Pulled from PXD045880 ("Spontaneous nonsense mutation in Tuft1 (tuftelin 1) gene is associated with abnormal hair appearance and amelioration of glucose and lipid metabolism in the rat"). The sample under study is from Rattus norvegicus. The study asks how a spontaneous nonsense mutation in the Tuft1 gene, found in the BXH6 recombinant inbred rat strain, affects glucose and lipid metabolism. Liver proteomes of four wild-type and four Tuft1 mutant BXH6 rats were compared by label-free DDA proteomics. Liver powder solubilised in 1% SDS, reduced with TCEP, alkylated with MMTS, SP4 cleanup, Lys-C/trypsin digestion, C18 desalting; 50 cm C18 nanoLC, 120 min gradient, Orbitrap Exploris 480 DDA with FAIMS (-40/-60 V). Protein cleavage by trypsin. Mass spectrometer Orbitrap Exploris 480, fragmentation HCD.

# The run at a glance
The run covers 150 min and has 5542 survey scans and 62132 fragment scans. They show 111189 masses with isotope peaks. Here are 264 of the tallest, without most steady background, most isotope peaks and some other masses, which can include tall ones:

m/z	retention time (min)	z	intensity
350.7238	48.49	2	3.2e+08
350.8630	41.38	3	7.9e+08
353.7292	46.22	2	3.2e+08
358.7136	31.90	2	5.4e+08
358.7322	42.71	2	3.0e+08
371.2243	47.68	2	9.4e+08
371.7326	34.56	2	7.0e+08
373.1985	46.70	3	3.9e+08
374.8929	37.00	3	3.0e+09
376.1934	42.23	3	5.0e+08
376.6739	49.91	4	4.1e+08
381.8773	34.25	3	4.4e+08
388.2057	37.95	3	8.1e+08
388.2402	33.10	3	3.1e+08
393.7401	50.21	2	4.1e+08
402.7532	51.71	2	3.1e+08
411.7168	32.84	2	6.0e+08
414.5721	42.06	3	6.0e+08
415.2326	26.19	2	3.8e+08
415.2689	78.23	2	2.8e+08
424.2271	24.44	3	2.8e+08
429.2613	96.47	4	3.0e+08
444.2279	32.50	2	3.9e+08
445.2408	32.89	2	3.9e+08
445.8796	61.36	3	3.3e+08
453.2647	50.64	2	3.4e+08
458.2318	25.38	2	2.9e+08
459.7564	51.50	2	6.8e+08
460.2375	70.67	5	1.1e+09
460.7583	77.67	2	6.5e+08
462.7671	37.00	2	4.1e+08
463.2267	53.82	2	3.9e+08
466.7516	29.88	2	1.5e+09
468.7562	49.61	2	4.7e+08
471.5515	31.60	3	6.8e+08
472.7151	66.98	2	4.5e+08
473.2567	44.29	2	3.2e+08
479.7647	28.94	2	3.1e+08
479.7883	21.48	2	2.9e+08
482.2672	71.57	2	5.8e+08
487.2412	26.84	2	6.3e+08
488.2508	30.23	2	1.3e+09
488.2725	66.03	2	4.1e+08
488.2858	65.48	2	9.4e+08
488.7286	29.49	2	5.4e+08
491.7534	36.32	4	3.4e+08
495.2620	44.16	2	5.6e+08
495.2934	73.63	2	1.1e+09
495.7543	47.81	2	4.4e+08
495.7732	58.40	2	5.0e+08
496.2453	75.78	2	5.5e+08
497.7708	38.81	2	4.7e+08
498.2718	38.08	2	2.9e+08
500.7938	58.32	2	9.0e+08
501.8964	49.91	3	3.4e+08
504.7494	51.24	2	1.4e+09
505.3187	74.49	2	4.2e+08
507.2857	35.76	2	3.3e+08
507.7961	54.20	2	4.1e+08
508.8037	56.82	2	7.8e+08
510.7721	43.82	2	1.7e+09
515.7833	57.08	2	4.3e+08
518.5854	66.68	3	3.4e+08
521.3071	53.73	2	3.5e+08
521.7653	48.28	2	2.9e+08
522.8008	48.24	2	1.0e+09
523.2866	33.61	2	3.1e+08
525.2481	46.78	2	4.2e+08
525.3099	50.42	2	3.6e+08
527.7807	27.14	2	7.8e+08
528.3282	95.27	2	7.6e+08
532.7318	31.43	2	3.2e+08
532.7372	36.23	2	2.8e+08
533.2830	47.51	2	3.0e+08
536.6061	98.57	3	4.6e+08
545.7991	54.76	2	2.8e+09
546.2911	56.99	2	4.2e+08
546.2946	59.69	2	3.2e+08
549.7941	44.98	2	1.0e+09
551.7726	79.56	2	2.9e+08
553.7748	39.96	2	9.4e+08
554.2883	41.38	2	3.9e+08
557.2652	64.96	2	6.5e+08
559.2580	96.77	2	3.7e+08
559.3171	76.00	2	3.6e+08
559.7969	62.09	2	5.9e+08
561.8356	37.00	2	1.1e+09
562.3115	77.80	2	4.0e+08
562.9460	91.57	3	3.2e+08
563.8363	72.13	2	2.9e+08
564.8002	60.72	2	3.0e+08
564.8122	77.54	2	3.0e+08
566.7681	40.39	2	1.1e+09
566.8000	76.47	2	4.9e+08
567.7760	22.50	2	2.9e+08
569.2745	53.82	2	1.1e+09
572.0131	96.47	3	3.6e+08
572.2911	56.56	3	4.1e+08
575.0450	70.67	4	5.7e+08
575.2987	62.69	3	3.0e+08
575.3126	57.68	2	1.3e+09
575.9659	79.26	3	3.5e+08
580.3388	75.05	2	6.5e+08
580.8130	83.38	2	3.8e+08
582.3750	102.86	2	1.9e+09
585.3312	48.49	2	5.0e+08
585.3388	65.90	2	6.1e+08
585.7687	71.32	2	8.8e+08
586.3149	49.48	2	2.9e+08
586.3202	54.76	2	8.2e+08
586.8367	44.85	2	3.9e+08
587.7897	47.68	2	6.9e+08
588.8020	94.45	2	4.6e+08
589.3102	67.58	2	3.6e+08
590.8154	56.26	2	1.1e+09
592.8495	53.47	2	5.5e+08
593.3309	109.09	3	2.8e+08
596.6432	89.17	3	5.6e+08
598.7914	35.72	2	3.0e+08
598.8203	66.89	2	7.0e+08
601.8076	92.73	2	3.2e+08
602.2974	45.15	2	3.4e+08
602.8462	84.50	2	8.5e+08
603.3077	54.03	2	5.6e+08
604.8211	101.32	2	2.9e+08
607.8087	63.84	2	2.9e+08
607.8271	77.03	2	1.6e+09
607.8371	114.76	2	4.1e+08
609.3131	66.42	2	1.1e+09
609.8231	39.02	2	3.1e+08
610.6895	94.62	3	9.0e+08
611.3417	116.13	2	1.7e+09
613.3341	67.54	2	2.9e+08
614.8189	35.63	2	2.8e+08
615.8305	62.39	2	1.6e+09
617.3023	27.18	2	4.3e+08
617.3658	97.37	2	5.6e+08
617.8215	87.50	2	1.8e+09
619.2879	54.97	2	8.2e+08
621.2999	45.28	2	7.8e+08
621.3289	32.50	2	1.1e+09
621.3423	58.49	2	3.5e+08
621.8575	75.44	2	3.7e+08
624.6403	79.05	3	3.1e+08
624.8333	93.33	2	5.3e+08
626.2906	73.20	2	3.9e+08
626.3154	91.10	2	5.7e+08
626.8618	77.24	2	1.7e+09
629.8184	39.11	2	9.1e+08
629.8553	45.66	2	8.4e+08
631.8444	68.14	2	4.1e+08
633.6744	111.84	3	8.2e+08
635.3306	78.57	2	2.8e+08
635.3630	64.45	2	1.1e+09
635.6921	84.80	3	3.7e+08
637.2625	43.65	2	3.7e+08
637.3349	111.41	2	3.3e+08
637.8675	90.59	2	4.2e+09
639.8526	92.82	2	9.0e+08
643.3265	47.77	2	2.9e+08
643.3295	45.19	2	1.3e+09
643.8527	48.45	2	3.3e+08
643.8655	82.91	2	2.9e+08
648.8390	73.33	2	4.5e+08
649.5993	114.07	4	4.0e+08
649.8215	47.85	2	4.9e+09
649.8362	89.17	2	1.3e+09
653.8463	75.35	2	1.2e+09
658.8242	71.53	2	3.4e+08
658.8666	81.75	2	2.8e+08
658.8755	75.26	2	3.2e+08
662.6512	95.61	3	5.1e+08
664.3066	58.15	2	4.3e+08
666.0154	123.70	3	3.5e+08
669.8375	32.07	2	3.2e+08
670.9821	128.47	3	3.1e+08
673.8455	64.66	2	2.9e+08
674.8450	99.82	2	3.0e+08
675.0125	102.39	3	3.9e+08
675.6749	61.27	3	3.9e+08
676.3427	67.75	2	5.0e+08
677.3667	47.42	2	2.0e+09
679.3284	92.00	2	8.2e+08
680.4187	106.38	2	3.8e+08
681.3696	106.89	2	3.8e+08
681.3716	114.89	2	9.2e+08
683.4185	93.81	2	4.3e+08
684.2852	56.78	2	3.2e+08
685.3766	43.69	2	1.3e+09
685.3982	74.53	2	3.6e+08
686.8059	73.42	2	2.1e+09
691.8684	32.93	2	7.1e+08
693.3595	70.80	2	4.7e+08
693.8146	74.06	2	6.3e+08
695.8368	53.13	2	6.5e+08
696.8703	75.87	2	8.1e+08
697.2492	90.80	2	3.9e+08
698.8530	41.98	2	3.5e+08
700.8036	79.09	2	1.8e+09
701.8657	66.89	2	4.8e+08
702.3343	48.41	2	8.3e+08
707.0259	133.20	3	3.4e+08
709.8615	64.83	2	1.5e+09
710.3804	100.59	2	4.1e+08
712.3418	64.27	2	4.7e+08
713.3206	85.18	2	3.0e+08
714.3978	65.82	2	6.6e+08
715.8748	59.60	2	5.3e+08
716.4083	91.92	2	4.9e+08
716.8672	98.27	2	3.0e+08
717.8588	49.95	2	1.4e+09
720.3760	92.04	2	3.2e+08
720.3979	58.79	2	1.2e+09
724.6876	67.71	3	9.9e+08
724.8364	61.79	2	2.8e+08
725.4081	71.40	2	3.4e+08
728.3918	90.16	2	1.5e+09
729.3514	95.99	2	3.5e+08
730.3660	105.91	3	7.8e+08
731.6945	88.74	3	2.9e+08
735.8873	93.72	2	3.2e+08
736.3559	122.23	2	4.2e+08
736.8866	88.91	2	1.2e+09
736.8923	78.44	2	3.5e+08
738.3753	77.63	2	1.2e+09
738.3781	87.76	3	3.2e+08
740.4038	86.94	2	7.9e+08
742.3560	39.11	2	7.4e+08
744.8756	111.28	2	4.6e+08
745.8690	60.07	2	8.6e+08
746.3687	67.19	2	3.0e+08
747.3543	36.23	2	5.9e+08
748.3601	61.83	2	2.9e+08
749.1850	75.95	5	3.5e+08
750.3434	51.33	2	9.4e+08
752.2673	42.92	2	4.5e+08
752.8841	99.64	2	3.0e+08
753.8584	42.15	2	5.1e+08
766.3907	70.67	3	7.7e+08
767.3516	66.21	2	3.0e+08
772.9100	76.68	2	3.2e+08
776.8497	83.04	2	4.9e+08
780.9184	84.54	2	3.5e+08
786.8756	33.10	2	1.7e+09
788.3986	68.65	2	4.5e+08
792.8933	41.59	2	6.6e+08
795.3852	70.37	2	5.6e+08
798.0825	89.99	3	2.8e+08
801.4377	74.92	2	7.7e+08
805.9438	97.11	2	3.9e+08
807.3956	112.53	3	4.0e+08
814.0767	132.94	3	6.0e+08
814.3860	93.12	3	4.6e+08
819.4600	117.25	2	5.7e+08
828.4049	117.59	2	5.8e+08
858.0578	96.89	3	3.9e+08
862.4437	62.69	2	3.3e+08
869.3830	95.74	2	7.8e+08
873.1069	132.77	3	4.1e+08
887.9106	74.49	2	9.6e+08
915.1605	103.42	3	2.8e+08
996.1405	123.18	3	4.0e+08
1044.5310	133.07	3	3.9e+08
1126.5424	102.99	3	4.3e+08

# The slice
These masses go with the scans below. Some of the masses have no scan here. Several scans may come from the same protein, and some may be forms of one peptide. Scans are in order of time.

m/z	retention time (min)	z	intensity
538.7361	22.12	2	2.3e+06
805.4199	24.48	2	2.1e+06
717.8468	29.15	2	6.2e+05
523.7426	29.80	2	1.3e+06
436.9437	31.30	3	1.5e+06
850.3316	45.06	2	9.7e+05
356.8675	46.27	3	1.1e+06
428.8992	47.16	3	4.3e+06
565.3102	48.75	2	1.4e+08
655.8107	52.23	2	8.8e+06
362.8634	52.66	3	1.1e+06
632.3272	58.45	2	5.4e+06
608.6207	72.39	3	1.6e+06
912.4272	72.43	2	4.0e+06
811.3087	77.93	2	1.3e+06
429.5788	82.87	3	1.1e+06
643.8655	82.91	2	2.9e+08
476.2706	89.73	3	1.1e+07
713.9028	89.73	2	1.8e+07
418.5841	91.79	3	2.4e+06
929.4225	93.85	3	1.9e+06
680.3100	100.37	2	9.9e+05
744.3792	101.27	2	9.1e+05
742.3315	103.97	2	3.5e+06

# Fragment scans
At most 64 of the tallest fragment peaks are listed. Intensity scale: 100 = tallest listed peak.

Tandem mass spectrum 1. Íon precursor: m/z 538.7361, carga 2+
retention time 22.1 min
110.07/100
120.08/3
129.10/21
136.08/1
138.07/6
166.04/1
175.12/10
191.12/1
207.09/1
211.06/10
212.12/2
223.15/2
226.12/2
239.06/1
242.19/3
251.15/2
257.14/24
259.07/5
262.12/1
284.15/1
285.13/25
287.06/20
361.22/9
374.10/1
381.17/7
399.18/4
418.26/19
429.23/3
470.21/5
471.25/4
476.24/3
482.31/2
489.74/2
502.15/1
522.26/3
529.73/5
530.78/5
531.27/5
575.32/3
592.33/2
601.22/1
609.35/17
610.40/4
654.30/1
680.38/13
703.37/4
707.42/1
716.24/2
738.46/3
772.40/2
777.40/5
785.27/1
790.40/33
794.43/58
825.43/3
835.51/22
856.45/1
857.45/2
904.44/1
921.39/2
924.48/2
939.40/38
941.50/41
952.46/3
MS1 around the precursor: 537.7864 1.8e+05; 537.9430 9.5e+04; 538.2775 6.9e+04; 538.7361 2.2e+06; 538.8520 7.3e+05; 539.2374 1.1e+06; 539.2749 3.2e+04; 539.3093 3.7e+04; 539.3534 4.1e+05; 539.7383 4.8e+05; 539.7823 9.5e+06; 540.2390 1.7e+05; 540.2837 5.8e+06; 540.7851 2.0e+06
First choice: HC(mmts)SQVDSVR [confident]
Peak identities: y1+ = 175.12; y3+ = 361.22; y4+ = 476.24; y5+ = 575.32; y6+ = 703.37; y7+ = 790.40; y8+ = 939.40; b2+ = 287.06; b3+ = 374.10; b4+ = 502.15; b5+ = 601.22; b6+ = 716.24; y7-H2O+ = 772.40; y8-H2O+ = 921.39; b7-H2O+ = 785.27; a2+ = 259.07; parent-H2O++ = 529.73; Imm-H = 110.07

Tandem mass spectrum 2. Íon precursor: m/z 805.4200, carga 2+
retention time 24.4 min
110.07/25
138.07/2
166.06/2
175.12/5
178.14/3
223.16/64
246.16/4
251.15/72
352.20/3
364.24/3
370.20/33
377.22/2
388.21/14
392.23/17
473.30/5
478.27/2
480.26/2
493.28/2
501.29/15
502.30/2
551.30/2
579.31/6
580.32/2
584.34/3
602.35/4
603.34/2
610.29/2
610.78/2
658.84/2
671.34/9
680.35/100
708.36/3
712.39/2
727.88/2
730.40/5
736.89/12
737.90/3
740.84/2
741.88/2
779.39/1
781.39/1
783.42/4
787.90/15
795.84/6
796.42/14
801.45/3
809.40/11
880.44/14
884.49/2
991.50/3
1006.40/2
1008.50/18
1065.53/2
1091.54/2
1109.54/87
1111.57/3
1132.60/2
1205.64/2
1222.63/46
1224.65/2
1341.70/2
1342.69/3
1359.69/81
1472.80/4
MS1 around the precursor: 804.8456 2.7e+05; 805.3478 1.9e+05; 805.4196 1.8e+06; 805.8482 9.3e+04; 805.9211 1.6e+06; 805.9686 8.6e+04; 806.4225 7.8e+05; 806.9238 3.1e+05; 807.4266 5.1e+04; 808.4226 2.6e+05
First choice: HIHITQATETTTTR [confident]
Peak identities: y1+ = 175.12; y3+ = 377.22; y4+ = 478.27; y5+ = 579.31; y6+ = 708.36; y7+ = 809.40; y8+ = 880.44; y9+ = 1008.50; y10+ = 1109.54; y11+ = 1222.63; y12+ = 1359.69; y12++ = 680.35; y13++ = 736.89; b2+ = 251.15; b3+ = 388.21; b4+ = 501.29; b5+ = 602.35; b6+ = 730.40; y10-H2O+ = 1091.54; y12-H2O+ = 1341.70; y12-H2O++ = 671.34; y13-H2O++ = 727.88; b3-H2O+ = 370.20; b5-H2O+ = 584.34; b6-H2O+ = 712.39; b7-H2O+ = 783.42; b8-H2O+ = 884.49; b12-H2O++ = 658.84; a2+ = 223.16; a4+ = 473.30; parent-H2O++ = 796.42; int HIT = 352.20; int IHI = 364.24; int HITQ = 480.26; Imm-H = 110.07

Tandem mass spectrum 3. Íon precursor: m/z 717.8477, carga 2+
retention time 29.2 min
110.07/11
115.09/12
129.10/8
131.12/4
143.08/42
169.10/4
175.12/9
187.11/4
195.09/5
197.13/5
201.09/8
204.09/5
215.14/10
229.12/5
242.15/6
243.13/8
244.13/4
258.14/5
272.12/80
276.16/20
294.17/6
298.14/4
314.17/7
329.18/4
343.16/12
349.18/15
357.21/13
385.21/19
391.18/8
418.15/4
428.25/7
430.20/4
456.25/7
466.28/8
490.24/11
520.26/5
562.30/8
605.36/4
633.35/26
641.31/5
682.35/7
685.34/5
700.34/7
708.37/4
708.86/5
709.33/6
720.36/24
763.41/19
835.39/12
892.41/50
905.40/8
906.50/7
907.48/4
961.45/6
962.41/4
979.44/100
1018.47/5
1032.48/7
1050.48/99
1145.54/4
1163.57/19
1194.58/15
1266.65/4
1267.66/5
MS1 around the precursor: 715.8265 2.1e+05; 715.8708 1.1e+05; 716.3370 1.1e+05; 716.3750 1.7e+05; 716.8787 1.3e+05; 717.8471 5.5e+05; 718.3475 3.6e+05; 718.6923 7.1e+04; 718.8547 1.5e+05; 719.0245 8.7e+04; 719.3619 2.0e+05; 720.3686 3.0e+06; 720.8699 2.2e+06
First choice: AAEIASGDSANVSSR [confident]
Peak identities: y1+ = 175.12; y3+ = 349.18; y5+ = 562.30; y7+ = 720.36; y8+ = 835.39; y9+ = 892.41; y10+ = 979.44; y11+ = 1050.48; y12+ = 1163.57; b2+ = 143.08; b3+ = 272.12; b4+ = 385.21; b5+ = 456.25; a2+ = 115.09; a3+ = 244.13; a4+ = 357.21; parent-NH3++ = 709.33; int VS-H2O = 169.10; int VS = 187.11; int AE = 201.09; int EI-CO = 215.14; int EI = 243.13; int AEI = 314.17; int IASG = 329.18

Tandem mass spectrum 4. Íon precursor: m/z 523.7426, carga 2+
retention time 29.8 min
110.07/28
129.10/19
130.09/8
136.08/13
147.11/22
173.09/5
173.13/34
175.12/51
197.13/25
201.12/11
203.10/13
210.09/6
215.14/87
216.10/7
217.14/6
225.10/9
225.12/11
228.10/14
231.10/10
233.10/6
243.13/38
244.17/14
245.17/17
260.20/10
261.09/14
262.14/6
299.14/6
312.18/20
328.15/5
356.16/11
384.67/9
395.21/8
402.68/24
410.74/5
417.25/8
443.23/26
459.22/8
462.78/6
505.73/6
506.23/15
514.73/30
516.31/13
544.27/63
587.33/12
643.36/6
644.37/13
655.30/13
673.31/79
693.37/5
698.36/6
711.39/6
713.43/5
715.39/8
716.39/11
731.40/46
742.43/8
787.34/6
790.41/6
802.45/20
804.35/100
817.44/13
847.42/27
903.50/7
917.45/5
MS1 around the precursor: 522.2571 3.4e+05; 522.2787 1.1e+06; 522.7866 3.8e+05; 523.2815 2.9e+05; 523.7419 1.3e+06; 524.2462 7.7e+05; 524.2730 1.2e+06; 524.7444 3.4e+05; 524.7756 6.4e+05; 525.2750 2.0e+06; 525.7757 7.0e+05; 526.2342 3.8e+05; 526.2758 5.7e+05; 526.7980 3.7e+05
First choice: ELMETMHR [confident]
Peak identities: y1+ = 175.12; y2+ = 312.18; y4+ = 544.27; y5+ = 673.31; y6+ = 804.35; y6++ = 402.68; y7++ = 459.22; b2+ = 243.13; y5-H2O+ = 655.30; y5-H2O++ = 328.15; b2-H2O+ = 225.12; b3-H2O+ = 356.16; a2+ = 215.14; parent-H2O++ = 514.73; int ET-CO = 203.10; int ET = 231.10; int TM = 233.10; int ME = 261.09; Imm-H = 110.07

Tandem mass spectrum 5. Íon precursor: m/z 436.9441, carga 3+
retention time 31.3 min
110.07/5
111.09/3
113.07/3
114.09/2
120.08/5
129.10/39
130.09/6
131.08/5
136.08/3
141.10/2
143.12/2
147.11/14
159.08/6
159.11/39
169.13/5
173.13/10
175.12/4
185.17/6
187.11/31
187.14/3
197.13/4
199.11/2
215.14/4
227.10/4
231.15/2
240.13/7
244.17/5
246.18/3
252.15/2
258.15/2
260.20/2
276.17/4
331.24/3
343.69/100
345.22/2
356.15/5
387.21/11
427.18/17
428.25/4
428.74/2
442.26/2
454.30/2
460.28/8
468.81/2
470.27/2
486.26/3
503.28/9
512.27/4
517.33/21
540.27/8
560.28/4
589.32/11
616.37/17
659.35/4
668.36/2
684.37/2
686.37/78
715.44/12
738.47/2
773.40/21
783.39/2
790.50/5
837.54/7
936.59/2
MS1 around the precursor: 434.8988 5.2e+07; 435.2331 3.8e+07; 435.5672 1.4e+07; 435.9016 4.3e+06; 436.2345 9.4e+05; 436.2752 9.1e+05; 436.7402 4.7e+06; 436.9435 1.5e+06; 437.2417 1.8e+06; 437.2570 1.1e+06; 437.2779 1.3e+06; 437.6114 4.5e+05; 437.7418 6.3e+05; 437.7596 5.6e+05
First choice: FKPVVQRPLPK [probable]
Peak identities: y1+ = 147.11; y2+ = 244.17; y4+ = 454.30; y6+ = 738.47; y7+ = 837.54; y8+ = 936.59; y8++ = 468.81; y9++ = 517.33; b2+ = 276.17; y1-H2O+ = 129.10; y1-NH3+ = 130.09; a3+ = 345.22; Imm-F = 120.08
Another precursor seems to contribute: VSPEEAIK (2+), giving b2+ = 187.11; y2+ = 260.20; y3+ = 331.24; y4+ = 460.28; y5+ = 589.32; y6+ = 686.37; y7+ = 773.40

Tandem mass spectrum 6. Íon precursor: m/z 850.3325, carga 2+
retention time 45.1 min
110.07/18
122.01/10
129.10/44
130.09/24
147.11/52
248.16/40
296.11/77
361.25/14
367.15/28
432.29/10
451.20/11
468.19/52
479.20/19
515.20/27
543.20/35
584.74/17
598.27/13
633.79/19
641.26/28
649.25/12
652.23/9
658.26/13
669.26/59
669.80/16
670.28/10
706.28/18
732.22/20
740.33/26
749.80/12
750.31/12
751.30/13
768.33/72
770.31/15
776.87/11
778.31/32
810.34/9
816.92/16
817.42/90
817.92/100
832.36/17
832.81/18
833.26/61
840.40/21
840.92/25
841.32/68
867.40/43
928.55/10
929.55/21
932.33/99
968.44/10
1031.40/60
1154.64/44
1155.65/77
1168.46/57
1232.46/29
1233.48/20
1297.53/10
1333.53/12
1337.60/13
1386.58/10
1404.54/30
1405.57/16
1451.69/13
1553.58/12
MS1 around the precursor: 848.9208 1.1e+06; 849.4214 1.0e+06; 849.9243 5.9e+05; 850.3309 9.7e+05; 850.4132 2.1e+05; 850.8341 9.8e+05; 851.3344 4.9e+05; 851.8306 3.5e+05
First choice: GSGSNEHVVTC(mmts)DTAC(mmts)K [confident]
Peak identities: y1+ = 147.11; y2+ = 296.11; y3+ = 367.15; y4+ = 468.19; y6+ = 732.22; y7+ = 833.26; y8+ = 932.33; y9+ = 1031.40; y10+ = 1168.46; y10++ = 584.74; y11+ = 1297.53; y11++ = 649.25; y12++ = 706.28; y13++ = 749.80; y14++ = 778.31; b7+ = 669.26; b8+ = 768.33; b9+ = 867.40; b10+ = 968.44; b12+ = 1232.46; b13+ = 1333.53; b14+ = 1404.54; b15+ = 1553.58; y1-H2O+ = 129.10; y1-NH3+ = 130.09; b7-NH3+ = 652.23; b8-H2O+ = 750.31; b8-NH3+ = 751.30; b13-H2O++ = 658.26; a8+ = 740.33; parent-H2O++ = 841.32; Imm-H = 110.07

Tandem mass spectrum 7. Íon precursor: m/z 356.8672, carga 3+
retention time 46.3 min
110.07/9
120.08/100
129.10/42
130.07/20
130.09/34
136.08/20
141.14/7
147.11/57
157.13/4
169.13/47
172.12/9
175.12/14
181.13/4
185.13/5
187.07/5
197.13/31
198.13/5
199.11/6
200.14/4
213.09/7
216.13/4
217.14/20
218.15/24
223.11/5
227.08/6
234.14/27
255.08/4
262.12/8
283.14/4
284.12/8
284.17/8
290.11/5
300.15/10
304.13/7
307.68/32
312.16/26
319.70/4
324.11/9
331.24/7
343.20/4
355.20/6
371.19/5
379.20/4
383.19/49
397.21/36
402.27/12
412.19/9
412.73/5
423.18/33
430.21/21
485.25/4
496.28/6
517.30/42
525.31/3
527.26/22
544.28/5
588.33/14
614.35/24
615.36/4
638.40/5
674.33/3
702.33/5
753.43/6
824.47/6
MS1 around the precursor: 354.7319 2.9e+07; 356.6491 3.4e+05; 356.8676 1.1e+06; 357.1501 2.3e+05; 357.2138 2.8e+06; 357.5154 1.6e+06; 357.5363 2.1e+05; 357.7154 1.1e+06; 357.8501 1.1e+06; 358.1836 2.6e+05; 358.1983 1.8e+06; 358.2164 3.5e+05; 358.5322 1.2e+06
First choice: MIADLQLHK [confident]
Peak identities: y1+ = 147.11; y2+ = 284.17; y4+ = 525.31; y5+ = 638.40; y5++ = 319.70; y6+ = 753.43; y7+ = 824.47; y7++ = 412.73; b5+ = 544.28; y1-H2O+ = 129.10; y1-NH3+ = 130.09; a2+ = 217.14; Imm-H = 110.07
Another precursor seems to contribute: KWDPFYSK (3+), giving y2+ = 234.14; y3+ = 397.21; b3+ = 430.21; b4+ = 527.26; b5+ = 674.33

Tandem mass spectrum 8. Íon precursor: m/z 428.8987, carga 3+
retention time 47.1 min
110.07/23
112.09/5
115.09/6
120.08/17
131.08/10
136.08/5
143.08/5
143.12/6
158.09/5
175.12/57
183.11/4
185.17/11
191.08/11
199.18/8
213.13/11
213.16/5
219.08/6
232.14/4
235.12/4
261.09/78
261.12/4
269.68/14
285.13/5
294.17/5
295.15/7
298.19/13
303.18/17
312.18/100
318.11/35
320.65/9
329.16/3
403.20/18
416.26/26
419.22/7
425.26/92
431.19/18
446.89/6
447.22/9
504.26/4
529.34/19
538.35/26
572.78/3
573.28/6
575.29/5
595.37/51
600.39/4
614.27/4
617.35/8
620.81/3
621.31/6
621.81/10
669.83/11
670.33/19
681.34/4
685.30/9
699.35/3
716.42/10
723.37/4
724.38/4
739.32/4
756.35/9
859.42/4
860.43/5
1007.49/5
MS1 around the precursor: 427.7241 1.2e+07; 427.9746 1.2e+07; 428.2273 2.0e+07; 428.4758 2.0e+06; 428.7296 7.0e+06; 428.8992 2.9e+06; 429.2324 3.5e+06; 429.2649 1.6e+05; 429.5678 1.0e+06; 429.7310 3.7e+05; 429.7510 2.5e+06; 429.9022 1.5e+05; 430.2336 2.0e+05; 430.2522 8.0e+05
First choice: GAHSFNAALLAGR [confident]
Peak identities: y1+ = 175.12; y2+ = 232.14; y3+ = 303.18; y4+ = 416.26; y5+ = 529.34; y6+ = 600.39; b6+ = 614.27; b7+ = 685.30; b8+ = 756.35; y1-NH3+ = 158.09; b8-NH3+ = 739.32; Imm-H = 110.07; Imm-R-NH3 = 112.09; Imm-F = 120.08

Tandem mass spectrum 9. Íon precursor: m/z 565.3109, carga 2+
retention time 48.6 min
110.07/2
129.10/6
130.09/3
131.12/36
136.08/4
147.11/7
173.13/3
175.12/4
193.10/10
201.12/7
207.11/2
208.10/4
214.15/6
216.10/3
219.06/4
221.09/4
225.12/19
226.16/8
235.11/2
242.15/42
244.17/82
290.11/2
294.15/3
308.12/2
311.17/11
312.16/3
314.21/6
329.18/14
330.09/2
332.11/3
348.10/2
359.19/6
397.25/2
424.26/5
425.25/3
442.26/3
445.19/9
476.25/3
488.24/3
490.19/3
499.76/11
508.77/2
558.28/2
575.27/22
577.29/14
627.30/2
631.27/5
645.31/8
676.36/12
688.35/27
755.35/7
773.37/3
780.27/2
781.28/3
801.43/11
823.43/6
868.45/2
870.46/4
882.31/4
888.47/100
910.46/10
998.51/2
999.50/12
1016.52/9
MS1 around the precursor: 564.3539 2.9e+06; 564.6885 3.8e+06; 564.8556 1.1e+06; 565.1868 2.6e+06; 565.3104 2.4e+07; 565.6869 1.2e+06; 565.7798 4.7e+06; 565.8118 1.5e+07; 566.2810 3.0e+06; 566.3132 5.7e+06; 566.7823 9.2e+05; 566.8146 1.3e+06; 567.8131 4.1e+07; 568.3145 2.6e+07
First choice: IQSILSEDPK [confident]
Peak identities: y1+ = 147.11; y2+ = 244.17; y3+ = 359.19; y4+ = 488.24; y5+ = 575.27; y6+ = 688.35; y7+ = 801.43; y8+ = 888.47; y9+ = 1016.52; y9++ = 508.77; b2+ = 242.15; b3+ = 329.18; b4+ = 442.26; y1-H2O+ = 129.10; y1-NH3+ = 130.09; y2-H2O+ = 226.16; y8-H2O+ = 870.46; y9-H2O+ = 998.51; y9-NH3+ = 999.50; y9-H2O++ = 499.76; b2-NH3+ = 225.12; b3-H2O+ = 311.17; b4-H2O+ = 424.26; b8-H2O+ = 868.45; a2+ = 214.15; int SI-CO = 173.13; int SI = 201.12; int QS = 216.10; int SIL = 314.21; int SED = 332.11; int LSED = 445.19

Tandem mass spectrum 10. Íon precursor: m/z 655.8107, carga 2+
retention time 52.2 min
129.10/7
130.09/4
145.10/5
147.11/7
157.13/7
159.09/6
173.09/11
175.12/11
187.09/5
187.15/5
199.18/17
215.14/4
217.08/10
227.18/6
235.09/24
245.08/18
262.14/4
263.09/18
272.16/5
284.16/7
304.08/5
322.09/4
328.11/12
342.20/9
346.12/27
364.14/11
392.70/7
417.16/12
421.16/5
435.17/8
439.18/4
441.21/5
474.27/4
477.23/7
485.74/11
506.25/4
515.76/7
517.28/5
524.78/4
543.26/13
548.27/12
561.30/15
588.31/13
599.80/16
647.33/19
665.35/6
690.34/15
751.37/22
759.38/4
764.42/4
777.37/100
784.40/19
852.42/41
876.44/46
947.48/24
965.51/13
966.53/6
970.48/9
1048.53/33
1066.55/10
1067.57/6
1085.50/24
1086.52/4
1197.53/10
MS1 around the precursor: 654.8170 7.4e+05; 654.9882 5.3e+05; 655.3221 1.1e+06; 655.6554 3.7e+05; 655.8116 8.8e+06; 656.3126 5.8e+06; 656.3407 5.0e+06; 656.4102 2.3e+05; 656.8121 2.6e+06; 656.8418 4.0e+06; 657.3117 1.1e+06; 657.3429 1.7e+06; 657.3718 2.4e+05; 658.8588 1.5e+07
First choice: LC(mmts)TAVSESEVAR [confident]
Peak identities: y1+ = 175.12; y4+ = 474.27; y5+ = 561.30; y6+ = 690.34; y7+ = 777.37; y8+ = 876.44; y9+ = 947.48; y10+ = 1048.53; y11+ = 1197.53; b2+ = 263.09; b3+ = 364.14; b4+ = 435.17; y10-H2O++ = 515.76; b2-H2O+ = 245.08; b3-H2O+ = 346.12; b4-H2O+ = 417.16; a2+ = 235.09; int TA-CO = 145.10; int TA = 173.09; int SE = 217.08; int TAV = 272.16; int C(mmts)TA-H2O = 304.08; int C(mmts)TA = 322.09
Another precursor seems to contribute: DETLTYAQVDR (2+), giving y5+ = 588.31; y6+ = 751.37; y7+ = 852.42; y9+ = 1066.55

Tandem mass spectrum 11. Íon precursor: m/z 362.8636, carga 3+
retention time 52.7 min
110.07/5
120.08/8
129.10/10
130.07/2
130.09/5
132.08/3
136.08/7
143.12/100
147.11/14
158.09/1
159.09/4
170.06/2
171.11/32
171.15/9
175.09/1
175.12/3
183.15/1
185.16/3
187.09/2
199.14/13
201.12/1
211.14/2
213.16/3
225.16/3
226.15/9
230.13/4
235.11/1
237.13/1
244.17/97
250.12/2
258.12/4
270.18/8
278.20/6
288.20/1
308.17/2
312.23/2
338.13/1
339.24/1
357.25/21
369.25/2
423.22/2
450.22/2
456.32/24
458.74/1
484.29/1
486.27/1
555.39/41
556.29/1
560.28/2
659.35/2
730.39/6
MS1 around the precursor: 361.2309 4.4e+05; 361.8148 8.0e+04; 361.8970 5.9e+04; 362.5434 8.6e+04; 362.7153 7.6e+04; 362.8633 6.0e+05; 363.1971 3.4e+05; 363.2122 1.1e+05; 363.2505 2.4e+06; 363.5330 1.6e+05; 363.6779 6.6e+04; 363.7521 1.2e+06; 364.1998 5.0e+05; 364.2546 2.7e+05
First choice: VAWAVHFEK [confident]
Peak identities: y1+ = 147.11; y3+ = 423.22; y4+ = 560.28; y5+ = 659.35; y6+ = 730.39; y7++ = 458.74; b2+ = 171.11; y1-H2O+ = 129.10; y1-NH3+ = 130.09; y7-NH3++ = 450.22; a2+ = 143.12; int AVH = 308.17; Imm-H = 110.07; Imm-F = 120.08; Imm-W = 159.09

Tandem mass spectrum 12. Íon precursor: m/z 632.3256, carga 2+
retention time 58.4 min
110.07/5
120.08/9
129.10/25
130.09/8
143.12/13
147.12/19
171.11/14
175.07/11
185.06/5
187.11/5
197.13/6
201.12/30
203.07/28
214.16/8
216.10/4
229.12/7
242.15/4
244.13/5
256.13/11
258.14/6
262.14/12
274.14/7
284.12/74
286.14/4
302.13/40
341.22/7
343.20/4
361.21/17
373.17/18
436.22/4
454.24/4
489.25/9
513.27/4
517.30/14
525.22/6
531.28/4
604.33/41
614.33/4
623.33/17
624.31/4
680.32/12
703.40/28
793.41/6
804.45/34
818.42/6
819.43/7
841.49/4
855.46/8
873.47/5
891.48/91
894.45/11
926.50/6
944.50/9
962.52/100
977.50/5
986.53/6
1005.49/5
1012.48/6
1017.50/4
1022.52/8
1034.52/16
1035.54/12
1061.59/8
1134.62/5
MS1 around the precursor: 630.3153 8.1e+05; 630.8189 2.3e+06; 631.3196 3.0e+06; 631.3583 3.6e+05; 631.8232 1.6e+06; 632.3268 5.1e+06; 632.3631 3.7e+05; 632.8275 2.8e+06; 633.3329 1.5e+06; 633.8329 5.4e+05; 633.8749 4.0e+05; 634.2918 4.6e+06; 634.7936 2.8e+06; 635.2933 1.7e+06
First choice: DSVASTVSGVVDK [confident]
Peak identities: y1+ = 147.12; y2+ = 262.14; y3+ = 361.21; y5+ = 517.30; y6+ = 604.33; y7+ = 703.40; y8+ = 804.45; y9+ = 891.48; y10+ = 962.52; y11+ = 1061.59; b2+ = 203.07; b3+ = 302.13; b4+ = 373.17; y1-NH3+ = 130.09; y2-H2O+ = 244.13; y3-H2O+ = 343.20; y9-H2O+ = 873.47; y10-H2O+ = 944.50; b2-H2O+ = 185.06; b3-H2O+ = 284.12; a2+ = 175.07; a3+ = 274.14; int VA-CO = 143.12; int VA = 171.11; int SV = 187.11; int TV = 201.12; int SVA = 258.14

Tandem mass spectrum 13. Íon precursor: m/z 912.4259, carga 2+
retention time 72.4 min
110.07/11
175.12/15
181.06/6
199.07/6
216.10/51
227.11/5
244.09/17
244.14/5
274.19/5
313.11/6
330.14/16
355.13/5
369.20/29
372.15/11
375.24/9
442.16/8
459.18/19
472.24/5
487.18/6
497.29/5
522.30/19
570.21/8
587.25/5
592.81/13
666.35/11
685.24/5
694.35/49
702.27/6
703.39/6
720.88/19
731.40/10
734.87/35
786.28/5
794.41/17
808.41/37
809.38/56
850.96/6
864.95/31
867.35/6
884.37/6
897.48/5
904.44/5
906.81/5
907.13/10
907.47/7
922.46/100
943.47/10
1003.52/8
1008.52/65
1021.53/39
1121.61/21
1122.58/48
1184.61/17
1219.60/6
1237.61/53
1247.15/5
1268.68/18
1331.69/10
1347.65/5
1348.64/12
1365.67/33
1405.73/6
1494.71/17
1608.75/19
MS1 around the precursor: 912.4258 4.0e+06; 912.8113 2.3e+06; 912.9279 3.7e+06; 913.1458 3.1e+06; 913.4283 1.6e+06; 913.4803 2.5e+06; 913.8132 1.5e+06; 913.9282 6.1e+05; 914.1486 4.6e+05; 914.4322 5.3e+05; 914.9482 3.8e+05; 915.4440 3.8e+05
First choice: SQNEQDTVLDGDFTVR [confident]
Peak identities: y1+ = 175.12; y2+ = 274.19; y3+ = 375.24; y4+ = 522.30; y6+ = 694.35; y7+ = 809.38; y8+ = 922.46; y9+ = 1021.53; y10+ = 1122.58; y11+ = 1237.61; y12+ = 1365.67; y13+ = 1494.71; y14+ = 1608.75; b2+ = 216.10; b3+ = 330.14; b4+ = 459.18; b5+ = 587.25; b6+ = 702.27; y9-H2O+ = 1003.52; y11-H2O+ = 1219.60; y12-H2O+ = 1347.65; y12-NH3+ = 1348.64; b2-NH3+ = 199.07; b3-NH3+ = 313.11; b4-NH3+ = 442.16; b5-NH3+ = 570.21; b6-NH3+ = 685.24; b8-H2O+ = 884.37; int NE = 244.09; int QNE = 372.15; int NEQD = 487.18

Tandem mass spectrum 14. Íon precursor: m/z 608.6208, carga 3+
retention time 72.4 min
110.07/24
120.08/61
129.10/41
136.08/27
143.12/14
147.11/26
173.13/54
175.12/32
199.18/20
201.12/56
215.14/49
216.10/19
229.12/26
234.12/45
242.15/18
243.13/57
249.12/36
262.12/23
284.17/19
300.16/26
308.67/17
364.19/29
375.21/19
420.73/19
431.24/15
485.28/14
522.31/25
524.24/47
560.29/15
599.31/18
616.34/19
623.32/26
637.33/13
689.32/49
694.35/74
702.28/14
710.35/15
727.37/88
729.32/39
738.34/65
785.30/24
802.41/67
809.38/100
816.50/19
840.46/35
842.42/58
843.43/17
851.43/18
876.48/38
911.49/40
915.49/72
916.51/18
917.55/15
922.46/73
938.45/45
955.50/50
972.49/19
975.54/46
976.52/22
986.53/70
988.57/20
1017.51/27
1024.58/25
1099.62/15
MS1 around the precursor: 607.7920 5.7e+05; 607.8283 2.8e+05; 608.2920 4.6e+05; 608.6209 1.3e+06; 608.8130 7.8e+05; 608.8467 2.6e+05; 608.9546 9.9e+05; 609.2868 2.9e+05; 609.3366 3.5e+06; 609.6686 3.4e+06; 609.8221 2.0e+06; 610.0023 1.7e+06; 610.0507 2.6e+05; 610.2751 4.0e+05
The same neutral mass as scan 13, at another charge and at about the same time. Recurring here: that scan's b2+, b6+, y1+, y4+, y6+, y7+ and y8+.
First choice: SQNEQDTVLDGDFTVR [confident]
Peak identities: y1+ = 175.12; y4+ = 522.31; y5+ = 637.33; y6+ = 694.35; y7+ = 809.38; y8+ = 922.46; b2+ = 216.10; b6+ = 702.28; b7-H2O+ = 785.30; Imm-F = 120.08

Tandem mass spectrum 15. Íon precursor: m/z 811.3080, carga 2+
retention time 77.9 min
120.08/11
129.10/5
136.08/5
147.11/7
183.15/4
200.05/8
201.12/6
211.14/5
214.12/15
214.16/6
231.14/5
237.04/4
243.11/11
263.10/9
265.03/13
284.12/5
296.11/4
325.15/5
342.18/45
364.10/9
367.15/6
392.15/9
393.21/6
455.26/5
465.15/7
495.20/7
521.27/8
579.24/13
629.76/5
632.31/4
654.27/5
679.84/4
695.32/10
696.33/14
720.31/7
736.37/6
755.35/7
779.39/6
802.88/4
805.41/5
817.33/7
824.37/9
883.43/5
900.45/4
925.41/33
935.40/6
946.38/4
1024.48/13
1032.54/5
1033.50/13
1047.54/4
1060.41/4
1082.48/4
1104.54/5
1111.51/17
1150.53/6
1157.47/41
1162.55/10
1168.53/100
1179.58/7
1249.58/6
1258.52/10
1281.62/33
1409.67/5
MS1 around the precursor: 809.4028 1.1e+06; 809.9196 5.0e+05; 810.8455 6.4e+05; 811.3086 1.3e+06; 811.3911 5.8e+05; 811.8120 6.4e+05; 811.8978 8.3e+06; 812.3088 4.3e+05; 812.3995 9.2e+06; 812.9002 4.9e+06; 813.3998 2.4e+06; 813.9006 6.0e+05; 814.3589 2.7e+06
First choice: DC(mmts)VTPNEYTAAC(mmts)SR [confident]
Peak identities: y6+ = 654.27; y7+ = 817.33; y8+ = 946.38; y9+ = 1060.41; y10+ = 1157.47; y10++ = 579.24; y11+ = 1258.52; y11++ = 629.76; b2+ = 265.03; b3+ = 364.10; b4+ = 465.15; a2+ = 237.04; Imm-Y = 136.08

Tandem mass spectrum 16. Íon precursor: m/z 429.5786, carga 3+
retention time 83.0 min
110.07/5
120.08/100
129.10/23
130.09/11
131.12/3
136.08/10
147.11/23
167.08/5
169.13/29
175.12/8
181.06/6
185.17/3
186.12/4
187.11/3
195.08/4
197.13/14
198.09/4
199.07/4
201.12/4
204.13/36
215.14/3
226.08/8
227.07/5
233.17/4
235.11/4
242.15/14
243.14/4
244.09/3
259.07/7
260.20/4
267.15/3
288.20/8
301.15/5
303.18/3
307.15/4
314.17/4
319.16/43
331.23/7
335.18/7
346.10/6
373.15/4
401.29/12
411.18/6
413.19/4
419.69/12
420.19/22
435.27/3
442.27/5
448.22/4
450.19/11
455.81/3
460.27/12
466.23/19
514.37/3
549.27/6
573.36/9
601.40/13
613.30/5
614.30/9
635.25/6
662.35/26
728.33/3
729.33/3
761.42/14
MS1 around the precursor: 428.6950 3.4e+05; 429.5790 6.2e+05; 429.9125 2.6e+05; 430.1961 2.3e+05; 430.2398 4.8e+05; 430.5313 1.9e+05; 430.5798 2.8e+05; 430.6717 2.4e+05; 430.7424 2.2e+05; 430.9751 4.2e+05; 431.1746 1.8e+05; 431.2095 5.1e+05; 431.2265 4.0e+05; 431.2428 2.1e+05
First choice: LQLETEIEALK [probable]
Peak identities: y1+ = 147.11; y2+ = 260.20; y3+ = 331.23; y4+ = 460.27; y5+ = 573.36; b2+ = 242.15; y1-H2O+ = 129.10; y1-NH3+ = 130.09; y4-H2O+ = 442.27

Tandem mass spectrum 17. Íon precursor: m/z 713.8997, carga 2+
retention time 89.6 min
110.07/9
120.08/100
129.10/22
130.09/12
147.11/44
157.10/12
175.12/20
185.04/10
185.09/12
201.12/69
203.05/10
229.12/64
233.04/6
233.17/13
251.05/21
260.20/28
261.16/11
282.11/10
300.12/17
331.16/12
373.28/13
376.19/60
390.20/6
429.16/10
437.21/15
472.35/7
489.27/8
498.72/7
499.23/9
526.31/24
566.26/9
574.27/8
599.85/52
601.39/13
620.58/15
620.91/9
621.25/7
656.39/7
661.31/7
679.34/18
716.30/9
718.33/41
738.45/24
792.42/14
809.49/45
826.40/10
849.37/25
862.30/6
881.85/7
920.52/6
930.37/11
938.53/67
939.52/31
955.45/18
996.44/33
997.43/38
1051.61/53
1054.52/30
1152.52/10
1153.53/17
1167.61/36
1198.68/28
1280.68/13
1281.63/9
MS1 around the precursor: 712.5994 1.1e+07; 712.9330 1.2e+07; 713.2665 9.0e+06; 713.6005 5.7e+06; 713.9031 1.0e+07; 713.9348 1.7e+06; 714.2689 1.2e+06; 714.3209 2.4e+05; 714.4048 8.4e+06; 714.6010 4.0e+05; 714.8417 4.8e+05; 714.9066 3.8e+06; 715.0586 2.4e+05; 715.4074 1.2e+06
First choice: DLFLEAHEVILK [confident]
Peak identities: y1+ = 147.11; y2+ = 260.20; y3+ = 373.28; y4+ = 472.35; y5+ = 601.39; y6+ = 738.45; y7+ = 809.49; y8+ = 938.53; y9+ = 1051.61; y9++ = 526.31; y10+ = 1198.68; y10++ = 599.85; y11++ = 656.39; b2+ = 229.12; b3+ = 376.19; b4+ = 489.27; b7+ = 826.40; b8+ = 955.45; b9+ = 1054.52; b10+ = 1167.61; b11+ = 1280.68; y1-H2O+ = 129.10; y1-NH3+ = 130.09; y8-H2O+ = 920.52; a2+ = 201.12; int LF-CO = 233.17; int LF = 261.16; int FLE = 390.20; Imm-H = 110.07; Imm-F = 120.08
Another precursor seems to contribute: EC(mmts)PSDEC(mmts)GAGVFMGSHFDR (3+), giving y1+ = 175.12; y3+ = 437.21; y6+ = 718.33; y7+ = 849.37; y8+ = 996.44; y10+ = 1152.52

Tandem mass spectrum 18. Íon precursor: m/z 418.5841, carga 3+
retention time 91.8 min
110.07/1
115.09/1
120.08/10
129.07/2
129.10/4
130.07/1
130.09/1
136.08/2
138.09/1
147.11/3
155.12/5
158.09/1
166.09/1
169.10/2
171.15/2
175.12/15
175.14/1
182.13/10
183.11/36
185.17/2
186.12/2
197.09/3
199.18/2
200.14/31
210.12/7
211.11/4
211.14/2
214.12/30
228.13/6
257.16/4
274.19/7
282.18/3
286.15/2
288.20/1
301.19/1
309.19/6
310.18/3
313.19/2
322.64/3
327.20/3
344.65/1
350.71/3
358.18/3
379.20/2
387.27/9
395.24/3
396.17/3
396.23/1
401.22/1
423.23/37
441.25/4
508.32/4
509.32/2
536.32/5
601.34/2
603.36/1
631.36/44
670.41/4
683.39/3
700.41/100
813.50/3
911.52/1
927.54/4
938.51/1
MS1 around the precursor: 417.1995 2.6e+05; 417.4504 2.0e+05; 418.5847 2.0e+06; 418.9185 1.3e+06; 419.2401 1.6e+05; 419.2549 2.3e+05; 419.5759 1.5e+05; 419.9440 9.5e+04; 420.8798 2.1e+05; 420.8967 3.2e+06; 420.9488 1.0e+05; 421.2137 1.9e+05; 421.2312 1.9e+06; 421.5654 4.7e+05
First choice: QQLALGVLQQR [likely]
Peak identities: y1+ = 175.12; y6+ = 700.41; y6++ = 350.71; y7+ = 813.50; b4+ = 441.25; y1-NH3+ = 158.09; y2-NH3+ = 286.15; y6-NH3+ = 683.39; b4-H2O+ = 423.23; b5-H2O+ = 536.32; int QLA = 313.19

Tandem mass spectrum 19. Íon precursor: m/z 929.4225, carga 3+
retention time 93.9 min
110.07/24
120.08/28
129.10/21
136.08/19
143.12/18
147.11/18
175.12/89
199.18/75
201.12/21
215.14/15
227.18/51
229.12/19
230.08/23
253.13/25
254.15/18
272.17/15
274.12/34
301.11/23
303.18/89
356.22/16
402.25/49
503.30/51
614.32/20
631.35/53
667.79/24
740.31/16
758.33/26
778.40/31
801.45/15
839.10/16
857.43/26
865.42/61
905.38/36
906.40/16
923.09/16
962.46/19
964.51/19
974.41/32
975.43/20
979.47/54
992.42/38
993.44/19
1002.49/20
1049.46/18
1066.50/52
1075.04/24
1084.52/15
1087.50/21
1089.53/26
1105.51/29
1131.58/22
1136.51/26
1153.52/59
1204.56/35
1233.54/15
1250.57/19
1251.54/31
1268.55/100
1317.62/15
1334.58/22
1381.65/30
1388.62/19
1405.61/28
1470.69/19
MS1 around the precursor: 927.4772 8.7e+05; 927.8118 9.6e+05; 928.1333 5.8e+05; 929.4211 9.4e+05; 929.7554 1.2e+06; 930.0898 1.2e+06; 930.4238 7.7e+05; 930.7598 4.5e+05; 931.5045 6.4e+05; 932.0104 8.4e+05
First choice: LLEDGDDFSLNDALDSSNSM(ox)QTVQR [confident]
Peak identities: y1+ = 175.12; y2+ = 303.18; y3+ = 402.25; y4+ = 503.30; y5+ = 631.35; y6+ = 778.40; y7+ = 865.42; y8+ = 979.47; y9+ = 1066.50; y10+ = 1153.52; y11+ = 1268.55; y12+ = 1381.65; b2+ = 227.18; b3+ = 356.22; b7+ = 758.33; b8+ = 905.38; b9+ = 992.42; b10+ = 1105.51; b12+ = 1334.58; b13+ = 1405.61; y5-NH3+ = 614.32; y9-CH4SO+ = 1002.49; y9-NH3+ = 1049.46; y10-CH4SO+ = 1089.53; y10-NH3+ = 1136.51; y11-CH4SO+ = 1204.56; y11-NH3+ = 1251.54; b7-H2O+ = 740.31; b9-H2O+ = 974.41; b10-H2O+ = 1087.50; a2+ = 199.18; int SL = 201.12; int LD = 229.12; int ND = 230.08; int NDA = 301.11; Imm-F = 120.08

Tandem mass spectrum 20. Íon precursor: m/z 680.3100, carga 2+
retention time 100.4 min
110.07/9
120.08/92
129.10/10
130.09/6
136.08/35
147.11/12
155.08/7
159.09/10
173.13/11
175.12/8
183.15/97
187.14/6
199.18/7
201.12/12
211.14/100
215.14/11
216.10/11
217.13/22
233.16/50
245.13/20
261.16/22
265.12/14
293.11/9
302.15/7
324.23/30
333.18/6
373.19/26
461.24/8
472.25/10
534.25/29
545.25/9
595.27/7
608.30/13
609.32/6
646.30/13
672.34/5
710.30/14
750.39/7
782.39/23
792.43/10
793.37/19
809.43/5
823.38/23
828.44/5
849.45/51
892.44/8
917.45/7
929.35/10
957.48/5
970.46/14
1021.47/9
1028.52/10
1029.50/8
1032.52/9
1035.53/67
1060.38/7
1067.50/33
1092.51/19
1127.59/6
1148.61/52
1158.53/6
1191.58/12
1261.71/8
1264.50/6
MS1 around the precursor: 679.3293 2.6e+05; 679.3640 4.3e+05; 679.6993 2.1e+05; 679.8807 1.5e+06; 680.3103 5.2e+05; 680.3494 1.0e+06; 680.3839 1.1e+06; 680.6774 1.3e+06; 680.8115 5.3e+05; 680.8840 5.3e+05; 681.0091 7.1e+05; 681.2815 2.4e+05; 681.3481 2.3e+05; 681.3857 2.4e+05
First choice: YEPFLDC(mmts)ALSR [probable]
Peak identities: y1+ = 175.12; y5+ = 595.27; y6+ = 710.30; y7+ = 823.38; y8+ = 970.46; y9+ = 1067.50; y9++ = 534.25; b2+ = 293.11; y2-NH3+ = 245.13; a2+ = 265.12; Imm-F = 120.08; Imm-Y = 136.08

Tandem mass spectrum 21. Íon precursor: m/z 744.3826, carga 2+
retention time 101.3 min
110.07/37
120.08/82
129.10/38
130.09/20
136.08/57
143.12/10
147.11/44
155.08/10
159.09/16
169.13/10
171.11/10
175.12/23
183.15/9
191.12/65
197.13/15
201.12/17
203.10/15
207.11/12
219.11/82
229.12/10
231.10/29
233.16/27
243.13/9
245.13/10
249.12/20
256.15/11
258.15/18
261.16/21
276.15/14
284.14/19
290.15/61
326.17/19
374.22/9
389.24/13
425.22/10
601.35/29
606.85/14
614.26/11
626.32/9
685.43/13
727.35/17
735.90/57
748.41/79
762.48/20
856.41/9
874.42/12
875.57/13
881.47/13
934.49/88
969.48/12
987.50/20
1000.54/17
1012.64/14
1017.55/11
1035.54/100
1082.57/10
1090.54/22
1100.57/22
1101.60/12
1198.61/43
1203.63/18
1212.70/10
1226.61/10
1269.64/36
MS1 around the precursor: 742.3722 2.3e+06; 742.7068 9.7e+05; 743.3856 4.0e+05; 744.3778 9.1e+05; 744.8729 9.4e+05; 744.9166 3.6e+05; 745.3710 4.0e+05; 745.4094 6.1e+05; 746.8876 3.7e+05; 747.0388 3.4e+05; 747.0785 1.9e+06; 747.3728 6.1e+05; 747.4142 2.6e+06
First choice: AFAYTWFNLQAR [probable]
Peak identities: y1+ = 175.12; y3+ = 374.22; y5+ = 601.35; y6+ = 748.41; y7+ = 934.49; y8+ = 1035.54; y9+ = 1198.61; y10+ = 1269.64; b2+ = 219.11; b3+ = 290.15; y10-H2O++ = 626.32; a2+ = 191.12; Imm-F = 120.08; Imm-Y = 136.08; Imm-W = 159.09
Another precursor seems to contribute: EFAEHIFLLLEK (2+), giving y1+ = 147.11; y2+ = 276.15; y3+ = 389.24; b7+ = 874.42; y7+ = 875.57; b8+ = 987.50; y10+ = 1212.70

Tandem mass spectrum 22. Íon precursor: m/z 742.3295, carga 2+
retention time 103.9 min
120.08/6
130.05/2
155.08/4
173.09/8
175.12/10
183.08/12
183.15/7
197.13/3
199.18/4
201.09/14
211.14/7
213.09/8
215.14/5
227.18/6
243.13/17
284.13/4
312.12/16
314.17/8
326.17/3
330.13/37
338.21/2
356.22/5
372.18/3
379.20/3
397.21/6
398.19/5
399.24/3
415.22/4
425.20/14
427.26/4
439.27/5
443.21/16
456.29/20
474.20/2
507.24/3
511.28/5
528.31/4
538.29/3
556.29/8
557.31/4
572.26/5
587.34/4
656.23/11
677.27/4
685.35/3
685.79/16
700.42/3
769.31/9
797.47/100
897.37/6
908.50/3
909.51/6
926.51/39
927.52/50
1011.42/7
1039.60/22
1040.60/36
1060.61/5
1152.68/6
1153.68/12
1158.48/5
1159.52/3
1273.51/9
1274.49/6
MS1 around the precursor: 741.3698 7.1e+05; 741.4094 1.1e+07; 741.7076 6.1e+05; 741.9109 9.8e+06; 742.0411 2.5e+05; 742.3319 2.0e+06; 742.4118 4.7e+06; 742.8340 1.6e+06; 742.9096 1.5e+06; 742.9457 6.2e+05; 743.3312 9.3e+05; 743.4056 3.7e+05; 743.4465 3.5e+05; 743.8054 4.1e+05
First choice: LPDFNQIC(mmts)SNMR [confident]
Peak identities: y1+ = 175.12; y4+ = 507.24; y5+ = 656.23; y6+ = 769.31; y7+ = 897.37; y8+ = 1011.42; y9+ = 1158.48; y10+ = 1273.51; y11++ = 685.79; b2+ = 211.14; b3+ = 326.17; y11-NH3++ = 677.27; a2+ = 183.15; Imm-F = 120.08

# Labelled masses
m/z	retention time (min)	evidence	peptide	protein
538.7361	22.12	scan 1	HC(mmts)SQVDSVR	Cttn
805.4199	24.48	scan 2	HIHITQATETTTTR	Clint1
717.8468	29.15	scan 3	AAEIASGDSANVSSR	Pik3cb
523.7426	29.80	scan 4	ELMETMHR	Vps28
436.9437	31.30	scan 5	FKPVVQRPLPK	Cobl
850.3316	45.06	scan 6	GSGSNEHVVTC(mmts)DTAC(mmts)K	Tmem214
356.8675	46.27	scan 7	MIADLQLHK	Pank1
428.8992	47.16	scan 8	GAHSFNAALLAGR	Sdsl
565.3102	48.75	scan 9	IQSILSEDPK	Pon1
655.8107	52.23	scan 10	LC(mmts)TAVSESEVAR	Pmpcb
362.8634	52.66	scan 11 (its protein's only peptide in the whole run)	VAWAVHFEK	Lsg1 (rests on one peptide)
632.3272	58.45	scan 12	DSVASTVSGVVDK	Plin2
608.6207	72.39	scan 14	SQNEQDTVLDGDFTVR	Itih4
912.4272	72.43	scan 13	SQNEQDTVLDGDFTVR	Itih4
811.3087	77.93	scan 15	DC(mmts)VTPNEYTAAC(mmts)SR	Vps28
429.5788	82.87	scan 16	LQLETEIEALK	Krt18 (or a close relative)
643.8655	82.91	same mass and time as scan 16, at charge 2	LQLETEIEALK	Krt18 (or a close relative)
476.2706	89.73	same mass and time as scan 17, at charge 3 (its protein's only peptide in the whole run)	DLFLEAHEVILK	Gstt1 (rests on one peptide)
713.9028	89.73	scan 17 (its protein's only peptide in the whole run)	DLFLEAHEVILK	Gstt1 (rests on one peptide)
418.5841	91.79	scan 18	QQLALGVLQQR (uncertain)	Syne1, if the peptide is right
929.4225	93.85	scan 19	LLEDGDDFSLNDALDSSNSM(ox)QTVQR	Krt18 (or a close relative)
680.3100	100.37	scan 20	YEPFLDC(mmts)ALSR	Pik3cb
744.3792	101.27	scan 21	AFAYTWFNLQAR	Nfia
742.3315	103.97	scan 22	LPDFNQIC(mmts)SNMR	Pmpcb

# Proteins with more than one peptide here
- Scans 3 and 20: 2 peptides of Phosphatidylinositol 4,5-bisphosphate 3-kinase catalytic subunit beta isoform (Pik3cb, Q9Z1L0). These scans cover residues 515-529 and 648-658 of its 1070 residues.
- Scans 4 and 15: 2 peptides of Vacuolar protein sorting-associated protein 28 homolog (Vps28, B5DEN9). These scans cover residues 66-79 and 166-173 of its 228 residues.
- Scans 10 and 22: 2 peptides of Mitochondrial-processing peptidase subunit beta (Pmpcb, Q03346). These scans cover residues 388-399 and 474-485 of its 489 residues.
- Scans 16 and 19: 2 peptides of Keratin, type I cytoskeletal 18 (Krt18, Q5BJY9). These scans cover residues 190-200 and 376-400 of its 423 residues.